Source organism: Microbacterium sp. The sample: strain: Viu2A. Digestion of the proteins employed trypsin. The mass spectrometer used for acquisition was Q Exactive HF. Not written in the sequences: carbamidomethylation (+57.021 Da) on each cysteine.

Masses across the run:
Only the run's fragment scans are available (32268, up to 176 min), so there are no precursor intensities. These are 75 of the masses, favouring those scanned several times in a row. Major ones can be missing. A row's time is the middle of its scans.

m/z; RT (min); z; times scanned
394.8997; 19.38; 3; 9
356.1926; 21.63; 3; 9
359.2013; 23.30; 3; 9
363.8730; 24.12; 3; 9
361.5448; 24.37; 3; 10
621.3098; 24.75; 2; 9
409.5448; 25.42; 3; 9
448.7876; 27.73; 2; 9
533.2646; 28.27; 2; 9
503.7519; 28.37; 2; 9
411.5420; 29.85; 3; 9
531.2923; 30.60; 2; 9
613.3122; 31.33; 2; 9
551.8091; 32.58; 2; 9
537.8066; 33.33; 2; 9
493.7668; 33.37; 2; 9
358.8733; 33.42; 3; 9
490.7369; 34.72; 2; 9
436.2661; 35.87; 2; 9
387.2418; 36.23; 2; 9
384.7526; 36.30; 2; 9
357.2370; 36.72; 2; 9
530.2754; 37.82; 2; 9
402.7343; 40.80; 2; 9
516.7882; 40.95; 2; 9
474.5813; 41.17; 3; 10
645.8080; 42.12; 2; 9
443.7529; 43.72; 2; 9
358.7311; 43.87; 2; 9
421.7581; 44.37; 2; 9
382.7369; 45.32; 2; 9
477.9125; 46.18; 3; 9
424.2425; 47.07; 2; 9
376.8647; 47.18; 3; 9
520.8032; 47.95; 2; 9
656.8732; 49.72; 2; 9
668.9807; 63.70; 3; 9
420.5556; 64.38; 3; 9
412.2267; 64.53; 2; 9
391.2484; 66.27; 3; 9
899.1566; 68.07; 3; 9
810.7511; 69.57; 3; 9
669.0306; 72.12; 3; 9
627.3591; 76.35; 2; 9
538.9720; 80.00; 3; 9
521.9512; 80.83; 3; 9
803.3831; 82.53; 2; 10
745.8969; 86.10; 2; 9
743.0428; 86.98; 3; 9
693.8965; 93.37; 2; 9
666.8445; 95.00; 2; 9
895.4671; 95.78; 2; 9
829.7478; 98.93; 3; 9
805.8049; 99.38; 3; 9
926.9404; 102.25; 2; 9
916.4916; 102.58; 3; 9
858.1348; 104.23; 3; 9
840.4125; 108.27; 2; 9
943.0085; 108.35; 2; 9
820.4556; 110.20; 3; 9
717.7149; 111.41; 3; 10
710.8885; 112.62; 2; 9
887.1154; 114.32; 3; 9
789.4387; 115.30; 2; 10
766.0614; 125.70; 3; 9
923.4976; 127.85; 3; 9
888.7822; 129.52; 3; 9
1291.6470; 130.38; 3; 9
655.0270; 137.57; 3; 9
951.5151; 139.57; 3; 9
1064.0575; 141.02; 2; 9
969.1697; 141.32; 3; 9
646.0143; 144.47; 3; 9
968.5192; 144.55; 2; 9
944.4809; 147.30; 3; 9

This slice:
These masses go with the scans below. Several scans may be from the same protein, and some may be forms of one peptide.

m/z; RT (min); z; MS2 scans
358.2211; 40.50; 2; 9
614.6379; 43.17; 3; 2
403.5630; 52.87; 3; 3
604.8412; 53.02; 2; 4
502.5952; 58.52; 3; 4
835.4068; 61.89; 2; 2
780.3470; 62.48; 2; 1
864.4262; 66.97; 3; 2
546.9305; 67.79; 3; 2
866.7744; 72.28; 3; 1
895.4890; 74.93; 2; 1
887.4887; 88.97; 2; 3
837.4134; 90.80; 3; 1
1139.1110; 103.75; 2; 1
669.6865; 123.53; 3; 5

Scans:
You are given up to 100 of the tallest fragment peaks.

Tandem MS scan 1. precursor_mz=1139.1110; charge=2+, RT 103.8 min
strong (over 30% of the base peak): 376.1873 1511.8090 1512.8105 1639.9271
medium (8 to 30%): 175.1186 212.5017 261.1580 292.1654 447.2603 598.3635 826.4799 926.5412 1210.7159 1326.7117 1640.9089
Rank 1: LFDVYKGEDATLVEVNPLVR
Reliability: good
Other possibilities: nothing close
Fragment assignments: 175.1186 is y1, 261.1580 is b2, 292.1654 is YK internal, 376.1873 is b3, 598.3635 is y5, 826.4799 is y7, 1210.7159 is y11, 1511.8090 is y14, 1512.8105 is y14 13C

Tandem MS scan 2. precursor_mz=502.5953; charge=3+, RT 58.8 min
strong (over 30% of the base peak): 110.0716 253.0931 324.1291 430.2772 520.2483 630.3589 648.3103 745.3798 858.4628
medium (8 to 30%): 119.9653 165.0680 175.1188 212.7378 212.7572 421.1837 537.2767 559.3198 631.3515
Rank 1: HDAPVQIDAEALAR
Reliability: firm
Other possibilities: nothing close
Fragment assignments: 110.0716 is imm. H, 175.1188 is y1, 253.0931 is b2, 324.1291 is b3, 421.1837 is b4, 430.2772 is y4, 520.2483 is b5, 559.3198 is y5, 630.3589 is y6, 648.3103 is b6, 745.3798 is y7, 858.4628 is y8

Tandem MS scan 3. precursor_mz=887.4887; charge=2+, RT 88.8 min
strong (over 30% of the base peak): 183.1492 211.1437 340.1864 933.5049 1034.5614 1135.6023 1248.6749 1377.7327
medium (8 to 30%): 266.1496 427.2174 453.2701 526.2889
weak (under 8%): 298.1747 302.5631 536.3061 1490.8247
Rank 1: VSPIEITTPVTTTMGVK
Reliability: good
Other possibilities: nothing close
Fragment assignments: 183.1492 is PI-CO internal, 211.1437 is PI internal, 266.1496 is b3-H2O, 298.1747 is SPI internal, 340.1864 is PIE internal, 427.2174 is SPIE internal, 453.2701 is PIEI internal, 526.2889 is b5, 933.5049 is y9, 1034.5614 is y10, 1135.6023 is y11, 1248.6749 is y12, 1377.7327 is y13, 1490.8247 is y14

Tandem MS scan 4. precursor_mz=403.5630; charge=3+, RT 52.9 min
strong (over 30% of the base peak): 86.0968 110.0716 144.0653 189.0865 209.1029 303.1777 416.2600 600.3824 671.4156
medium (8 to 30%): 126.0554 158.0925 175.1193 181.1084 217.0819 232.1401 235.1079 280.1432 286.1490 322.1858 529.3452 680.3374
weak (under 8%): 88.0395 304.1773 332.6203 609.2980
Rank 1: DTLAHAALIAGR
Reliability: firm
Other possibilities: nothing close
Fragment assignments: 86.0968 is imm. L/I, 88.0395 is a1, 110.0716 is imm. H, 158.0925 is y1-NH3, 175.1193 is y1, 181.1084 is AH-CO internal, 189.0865 is a2, 209.1029 is AH internal, 217.0819 is b2, 232.1401 is y2, 286.1490 is y3-NH3, 303.1777 is y3, 322.1858 is LAH internal, 416.2600 is y4, 529.3452 is y5, 600.3824 is y6, 609.2980 is b6, 671.4156 is y7, 680.3374 is b7

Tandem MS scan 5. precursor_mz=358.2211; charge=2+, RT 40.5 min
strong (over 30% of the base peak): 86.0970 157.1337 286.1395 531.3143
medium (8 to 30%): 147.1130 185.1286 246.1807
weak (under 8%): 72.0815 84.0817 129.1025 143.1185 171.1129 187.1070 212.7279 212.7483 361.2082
Rank 1: AIGIDVK
Reliability: good
Other possibilities: nothing close
Fragment assignments: 72.0815 is imm. V, 84.0817 is imm. K-NH3, 86.0970 is imm. L/I, 129.1025 is y1-H2O, 143.1185 is IG-CO internal, 147.1130 is y1, 157.1337 is a2, 171.1129 is IG internal, 185.1286 is b2, 246.1807 is y2, 286.1395 is GID internal, 361.2082 is y3, 531.3143 is y5

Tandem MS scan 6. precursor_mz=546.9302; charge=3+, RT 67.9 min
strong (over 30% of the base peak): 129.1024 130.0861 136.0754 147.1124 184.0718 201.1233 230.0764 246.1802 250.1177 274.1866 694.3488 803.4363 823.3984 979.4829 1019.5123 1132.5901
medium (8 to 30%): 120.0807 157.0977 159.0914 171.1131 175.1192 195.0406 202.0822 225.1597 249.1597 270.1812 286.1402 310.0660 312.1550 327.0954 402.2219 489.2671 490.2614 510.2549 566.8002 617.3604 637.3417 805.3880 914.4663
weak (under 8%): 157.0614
Rank 1: NDNYLSEWKNEVK
Reliability: firm
Other possibilities: nothing close
Fragment assignments: 129.1024 is y1-H2O, 130.0861 is y1-NH3, 136.0754 is imm. Y, 147.1124 is y1, 159.0914 is imm. W, 201.1233 is LS internal, 202.0822 is a2, 230.0764 is b2, 246.1802 is y2, 327.0954 is b3-NH3, 402.2219 is y6++, 489.2671 is y4, 510.2549 is y8++, 566.8002 is y9++, 617.3604 is y5, 803.4363 is y6, 914.4663 is y7-H2O, 1019.5123 is y8, 1132.5901 is y9
Likely interfering peptide: LGVEGFTDVR (2+), giving 171.1131 is b2, 175.1192 is y1, 270.1812 is b3, 274.1866 is y2, 490.2614 is y4, 694.3488 is y6, 979.4829 is y9

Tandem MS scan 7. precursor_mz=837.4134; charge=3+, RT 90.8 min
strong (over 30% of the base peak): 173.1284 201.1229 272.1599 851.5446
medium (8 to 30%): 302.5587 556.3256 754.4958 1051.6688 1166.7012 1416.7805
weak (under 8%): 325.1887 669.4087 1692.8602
Rank 1: SLAAACDEFESYDSLPGVVRPVK
Reliability: good
Other possibilities: nothing close
Fragment assignments: 173.1284 is a2, 201.1229 is b2, 272.1599 is b3, 325.1887 is b4-H2O, 754.4958 is y7, 851.5446 is y8, 1051.6688 is y10, 1416.7805 is y13

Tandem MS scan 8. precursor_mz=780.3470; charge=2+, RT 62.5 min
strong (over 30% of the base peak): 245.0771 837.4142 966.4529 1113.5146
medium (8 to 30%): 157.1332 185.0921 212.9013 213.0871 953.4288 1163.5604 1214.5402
Rank 1: DETTFEPTTYAER
Reliability: good
Other possibilities: nothing close
Fragment assignments: 245.0771 is b2, 837.4142 is y7, 966.4529 is y8, 1113.5146 is y9

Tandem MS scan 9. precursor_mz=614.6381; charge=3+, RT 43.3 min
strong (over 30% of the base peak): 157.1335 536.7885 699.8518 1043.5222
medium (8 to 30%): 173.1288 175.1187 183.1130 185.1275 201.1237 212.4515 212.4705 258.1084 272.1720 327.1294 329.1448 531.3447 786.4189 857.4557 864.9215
Rank 1: ISENPNDPEVTDRLSR
Reliability: good
Other possibilities: nothing close
Fragment assignments: 173.1288 is a2, 175.1187 is y1, 183.1130 is b2-H2O, 201.1237 is b2, 327.1294 is PND internal, 531.3447 is y4, 536.7885 is y9++, 699.8518 is y12++, 864.9215 is y15++

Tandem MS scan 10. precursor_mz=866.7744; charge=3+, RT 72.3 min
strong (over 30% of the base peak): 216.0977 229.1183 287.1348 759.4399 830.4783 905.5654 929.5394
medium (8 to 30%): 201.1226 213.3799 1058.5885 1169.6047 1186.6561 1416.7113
Rank 1: VEEPRVEDKVDDQEVATQLLER selected as M+1
Reliability: good
Other possibilities: nothing close
Fragment assignments: 201.1226 is a2, 229.1183 is b2, 287.1348 is y2-NH3, 759.4399 is y6, 830.4783 is y7, 929.5394 is y8, 1058.5885 is y9, 1169.6047 is y10-NH3, 1186.6561 is y10, 1416.7113 is y12

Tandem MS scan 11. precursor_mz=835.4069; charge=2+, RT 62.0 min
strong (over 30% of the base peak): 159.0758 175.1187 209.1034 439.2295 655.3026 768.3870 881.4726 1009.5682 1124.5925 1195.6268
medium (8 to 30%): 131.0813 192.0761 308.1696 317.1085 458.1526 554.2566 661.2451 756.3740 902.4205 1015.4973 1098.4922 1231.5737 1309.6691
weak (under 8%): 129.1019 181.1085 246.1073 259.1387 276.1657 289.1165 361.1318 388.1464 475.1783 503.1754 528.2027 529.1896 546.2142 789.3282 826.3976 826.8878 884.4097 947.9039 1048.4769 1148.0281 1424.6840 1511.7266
Rank 1: SASDNADKLITDYTR
Reliability: firm
Other possibilities: nothing close
Fragment assignments: 131.0813 is a2, 159.0758 is b2, 175.1187 is y1, 246.1073 is b3, 259.1387 is y2-NH3, 276.1657 is y2, 317.1085 is SDN internal, 361.1318 is b4, 388.1464 is ASDN internal, 439.2295 is y3, 458.1526 is b5-NH3, 475.1783 is b5, 528.2027 is b6-H2O, 529.1896 is b6-NH3, 546.2142 is b6, 554.2566 is y4, 655.3026 is y5, 661.2451 is b7, 756.3740 is y13++, 768.3870 is y6, 789.3282 is b8, 826.3976 is prec-H2O++, 826.8878 is prec-NH3++, 881.4726 is y7, 884.4097 is b9-H2O, 902.4205 is b9, 1009.5682 is y8, 1015.4973 is b10, 1124.5925 is y9, 1195.6268 is y10, 1231.5737 is b12, 1309.6691 is y11, 1424.6840 is y12, 1511.7266 is y13

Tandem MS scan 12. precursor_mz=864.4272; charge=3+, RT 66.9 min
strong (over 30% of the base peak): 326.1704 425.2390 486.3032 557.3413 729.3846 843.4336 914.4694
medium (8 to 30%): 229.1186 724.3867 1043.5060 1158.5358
Rank 1: AVEPVEVAPAPTSNADEANGDAPLTR
Reliability: good
Other possibilities: nothing close
Fragment assignments: 229.1186 is VE internal, 326.1704 is VEP internal, 425.2390 is VEPV internal, 486.3032 is y4, 557.3413 is y5, 724.3867 is b7, 729.3846 is y7, 843.4336 is y8, 914.4694 is y9, 1043.5060 is y10, 1158.5358 is y11

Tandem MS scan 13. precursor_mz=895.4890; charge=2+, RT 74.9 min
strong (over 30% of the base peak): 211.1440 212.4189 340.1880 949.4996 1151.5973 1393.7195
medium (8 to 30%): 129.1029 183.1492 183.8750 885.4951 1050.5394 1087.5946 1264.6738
Against scan 3, this peptide measures about 16.00 Da heavier. Shifted by that mass: scan 3's y9 to 949.4996, y10 to 1050.5394, y11 to 1151.5973, y12 to 1264.6738, y13 to 1393.7195.
Rank 1: VSPIEITTPVTTTM[Oxidation]GVK
Reliability: good
Other possibilities: nothing close
Fragment assignments: 129.1029 is y1-H2O, 183.1492 is PI-CO internal, 211.1440 is PI internal, 340.1880 is PIE internal, 885.4951 is y9-CH4SO, 949.4996 is y9, 1050.5394 is y10, 1087.5946 is y11-CH4SO, 1151.5973 is y11, 1264.6738 is y12, 1393.7195 is y13

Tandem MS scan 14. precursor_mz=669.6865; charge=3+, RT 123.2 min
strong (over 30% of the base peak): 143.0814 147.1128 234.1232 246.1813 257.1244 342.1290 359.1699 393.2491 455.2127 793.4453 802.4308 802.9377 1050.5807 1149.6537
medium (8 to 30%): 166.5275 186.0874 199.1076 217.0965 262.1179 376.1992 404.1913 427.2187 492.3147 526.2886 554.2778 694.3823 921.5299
Rank 1: AANFPEDLVEKVSDVFVK
Reliability: firm
Other possibilities: nothing close
Fragment assignments: 143.0814 is b2, 147.1128 is y1, 186.0874 is AN internal, 234.1232 is NF-CO internal, 246.1813 is y2, 257.1244 is b3, 262.1179 is NF internal, 342.1290 is PED internal, 359.1699 is NFP internal, 376.1992 is a4, 393.2491 is y3, 404.1913 is b4, 455.2127 is PEDL internal, 492.3147 is y4, 554.2778 is PEDLV internal, 694.3823 is y6, 793.4453 is y7, 802.4308 is y14++, 802.9377 is y14++ 13C, 1050.5807 is y9, 1149.6537 is y10

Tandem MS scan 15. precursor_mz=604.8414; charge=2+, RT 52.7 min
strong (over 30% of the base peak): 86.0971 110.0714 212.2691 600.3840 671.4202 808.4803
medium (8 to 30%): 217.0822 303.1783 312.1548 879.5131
The same neutral mass as scan 4, at another charge and at about the same time. The peaks in common include scan 4's b2, y3, y6 and y7.
Rank 1: DTLAHAALIAGR
Reliability: firm
Other possibilities: nothing close
Fragment assignments: 86.0971 is imm. L/I, 110.0714 is imm. H, 217.0822 is b2, 303.1783 is y3, 312.1548 is b3-H2O, 600.3840 is y6, 671.4202 is y7, 808.4803 is y8, 879.5131 is y9

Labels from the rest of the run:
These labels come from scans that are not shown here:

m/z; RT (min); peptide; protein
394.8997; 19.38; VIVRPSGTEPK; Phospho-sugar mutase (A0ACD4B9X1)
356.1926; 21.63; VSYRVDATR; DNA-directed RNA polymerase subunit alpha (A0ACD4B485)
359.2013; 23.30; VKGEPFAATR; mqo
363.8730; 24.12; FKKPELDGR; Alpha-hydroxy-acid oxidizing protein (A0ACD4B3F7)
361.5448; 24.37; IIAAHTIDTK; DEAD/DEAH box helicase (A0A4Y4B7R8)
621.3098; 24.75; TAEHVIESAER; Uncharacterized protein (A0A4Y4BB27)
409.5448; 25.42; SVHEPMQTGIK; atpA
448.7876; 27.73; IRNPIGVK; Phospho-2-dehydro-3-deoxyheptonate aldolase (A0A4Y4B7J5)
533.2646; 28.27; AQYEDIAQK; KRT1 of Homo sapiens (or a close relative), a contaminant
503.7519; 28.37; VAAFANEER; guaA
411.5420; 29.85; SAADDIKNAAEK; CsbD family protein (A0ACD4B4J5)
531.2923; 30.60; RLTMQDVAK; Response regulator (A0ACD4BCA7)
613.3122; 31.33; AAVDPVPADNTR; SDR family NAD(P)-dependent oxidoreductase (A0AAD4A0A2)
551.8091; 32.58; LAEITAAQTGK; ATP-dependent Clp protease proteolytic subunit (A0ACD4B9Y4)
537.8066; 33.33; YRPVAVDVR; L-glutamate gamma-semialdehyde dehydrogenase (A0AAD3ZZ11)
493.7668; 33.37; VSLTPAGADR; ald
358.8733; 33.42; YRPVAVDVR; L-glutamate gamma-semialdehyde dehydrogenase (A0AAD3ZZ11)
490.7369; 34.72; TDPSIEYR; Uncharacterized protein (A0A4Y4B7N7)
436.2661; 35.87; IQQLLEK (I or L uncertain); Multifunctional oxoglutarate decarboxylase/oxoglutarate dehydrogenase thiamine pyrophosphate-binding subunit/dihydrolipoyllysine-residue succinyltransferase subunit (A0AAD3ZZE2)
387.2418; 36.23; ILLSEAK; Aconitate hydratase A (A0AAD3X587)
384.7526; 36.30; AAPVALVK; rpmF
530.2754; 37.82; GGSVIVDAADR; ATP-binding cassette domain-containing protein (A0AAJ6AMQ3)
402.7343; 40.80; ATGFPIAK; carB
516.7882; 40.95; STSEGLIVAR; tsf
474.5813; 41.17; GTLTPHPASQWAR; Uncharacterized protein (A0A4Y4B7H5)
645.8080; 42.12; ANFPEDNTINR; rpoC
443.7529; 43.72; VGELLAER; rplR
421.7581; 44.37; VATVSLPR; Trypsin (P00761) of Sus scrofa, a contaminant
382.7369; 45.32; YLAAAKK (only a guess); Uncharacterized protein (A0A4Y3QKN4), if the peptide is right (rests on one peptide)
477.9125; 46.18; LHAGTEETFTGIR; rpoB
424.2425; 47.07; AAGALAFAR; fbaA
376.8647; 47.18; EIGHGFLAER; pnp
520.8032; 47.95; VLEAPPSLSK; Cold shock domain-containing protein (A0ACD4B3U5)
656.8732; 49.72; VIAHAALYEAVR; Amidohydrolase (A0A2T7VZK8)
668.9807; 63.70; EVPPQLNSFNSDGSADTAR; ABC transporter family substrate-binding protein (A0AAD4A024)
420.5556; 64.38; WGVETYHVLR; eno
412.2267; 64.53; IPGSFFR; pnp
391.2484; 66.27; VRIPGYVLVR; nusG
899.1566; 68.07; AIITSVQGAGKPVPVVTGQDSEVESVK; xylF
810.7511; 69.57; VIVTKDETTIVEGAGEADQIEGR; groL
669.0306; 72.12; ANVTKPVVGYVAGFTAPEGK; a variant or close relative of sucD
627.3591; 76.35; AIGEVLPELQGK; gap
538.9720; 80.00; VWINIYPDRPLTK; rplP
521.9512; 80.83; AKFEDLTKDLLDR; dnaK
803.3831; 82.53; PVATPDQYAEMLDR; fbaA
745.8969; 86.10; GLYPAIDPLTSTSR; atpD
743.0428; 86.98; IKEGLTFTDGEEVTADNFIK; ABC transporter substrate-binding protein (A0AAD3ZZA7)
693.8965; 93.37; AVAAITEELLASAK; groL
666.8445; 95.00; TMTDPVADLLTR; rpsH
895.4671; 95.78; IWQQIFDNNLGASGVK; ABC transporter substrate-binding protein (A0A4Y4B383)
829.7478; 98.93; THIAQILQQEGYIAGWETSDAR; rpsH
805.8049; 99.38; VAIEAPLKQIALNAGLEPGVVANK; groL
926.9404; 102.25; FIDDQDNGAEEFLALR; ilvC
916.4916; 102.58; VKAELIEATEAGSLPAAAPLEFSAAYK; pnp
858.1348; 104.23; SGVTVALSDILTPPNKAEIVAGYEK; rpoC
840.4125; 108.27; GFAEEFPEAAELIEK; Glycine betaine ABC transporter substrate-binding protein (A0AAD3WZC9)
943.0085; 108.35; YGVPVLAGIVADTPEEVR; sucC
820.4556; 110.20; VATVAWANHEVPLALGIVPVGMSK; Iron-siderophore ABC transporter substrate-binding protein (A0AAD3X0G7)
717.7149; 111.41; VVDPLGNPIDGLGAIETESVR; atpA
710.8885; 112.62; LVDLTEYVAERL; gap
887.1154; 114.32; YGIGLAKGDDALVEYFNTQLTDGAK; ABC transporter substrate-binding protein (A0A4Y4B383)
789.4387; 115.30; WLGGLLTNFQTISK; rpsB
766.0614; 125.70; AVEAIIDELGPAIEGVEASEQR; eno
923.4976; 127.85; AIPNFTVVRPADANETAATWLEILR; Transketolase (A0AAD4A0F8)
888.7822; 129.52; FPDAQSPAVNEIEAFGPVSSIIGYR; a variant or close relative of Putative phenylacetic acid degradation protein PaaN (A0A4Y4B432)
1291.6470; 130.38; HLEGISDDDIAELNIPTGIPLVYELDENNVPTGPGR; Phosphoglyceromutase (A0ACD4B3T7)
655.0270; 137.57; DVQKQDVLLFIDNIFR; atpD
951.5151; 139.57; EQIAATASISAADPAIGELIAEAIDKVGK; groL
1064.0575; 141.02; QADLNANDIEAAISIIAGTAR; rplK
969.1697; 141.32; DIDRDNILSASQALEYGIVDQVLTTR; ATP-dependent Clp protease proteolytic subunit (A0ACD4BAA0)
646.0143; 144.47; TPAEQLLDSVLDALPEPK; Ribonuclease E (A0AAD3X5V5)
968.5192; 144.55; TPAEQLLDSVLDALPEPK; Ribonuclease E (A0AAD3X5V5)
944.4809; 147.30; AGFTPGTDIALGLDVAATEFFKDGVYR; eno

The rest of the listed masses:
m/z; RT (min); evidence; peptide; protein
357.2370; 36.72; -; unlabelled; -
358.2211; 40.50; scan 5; AIGIDVK; ABC transporter family substrate-binding protein (A0AAD4A024)
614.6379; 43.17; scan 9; ISENPNDPEVTDRLSR; NYN domain-containing protein (A0ACD4B345)
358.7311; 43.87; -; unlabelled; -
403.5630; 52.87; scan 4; DTLAHAALIAGR; a variant or close relative of hutH
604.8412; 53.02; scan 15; DTLAHAALIAGR; a variant or close relative of hutH
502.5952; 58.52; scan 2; HDAPVQIDAEALAR; hutH
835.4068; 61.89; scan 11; SASDNADKLITDYTR; F0F1 ATP synthase subunit gamma (A0ACD4B256)
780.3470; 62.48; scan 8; DETTFEPTTYAER; upp
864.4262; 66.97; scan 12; AVEPVEVAPAPTSNADEANGDAPLTR; Uncharacterized protein (A0AAD4A032)
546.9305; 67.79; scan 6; NDNYLSEWKNEVK; ABC transporter family substrate-binding protein (A0AAD4A024)
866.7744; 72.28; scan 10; VEEPRVEDKVDDQEVATQLLER selected as M+1; NYN domain-containing protein (A0ACD4B345)
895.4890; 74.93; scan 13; VSPIEITTPVTTTM[Oxidation]GVK; upp
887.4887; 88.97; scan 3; VSPIEITTPVTTTMGVK; upp
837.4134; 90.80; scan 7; SLAAACDEFESYDSLPGVVRPVK; NYN domain-containing protein (A0ACD4B345)
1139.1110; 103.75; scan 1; LFDVYKGEDATLVEVNPLVR; sucC
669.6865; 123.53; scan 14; AANFPEDLVEKVSDVFVK; sucC

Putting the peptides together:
- Scans 1 and 14: 2 peptides of Succinate--CoA ligase [ADP-forming] subunit beta (sucC, A0AAD3X1V0, Microbacterium maritypicum). These scans cover residues 158-195 of its 388 residues.
- Scans 2, 4 and 15: 2 peptides of Histidine ammonia-lyase (hutH, A0AAD3ZXZ2, Microbacterium maritypicum) or of its close relatives.
- Scans 3, 8 and 13: 2 peptides of Uracil phosphoribosyltransferase (upp, A0ACD4B8R1, Microbacterium maritypicum). These scans cover residues 49-65 and 104-116 of its 210 residues.
- Scans 5 and 6: 2 peptides of ABC transporter family substrate-binding protein (F6W70_09620, A0AAD4A024, Microbacterium maritypicum). These scans cover residues 106-118 and 431-437 of its 569 residues.
- Scans 7, 9 and 10: 3 peptides of NYN domain-containing protein (NMQ05_12835, A0ACD4B345, Microbacterium maritypicum). These scans cover residues 39-54, 170-192 and 241-262 of its 332 residues.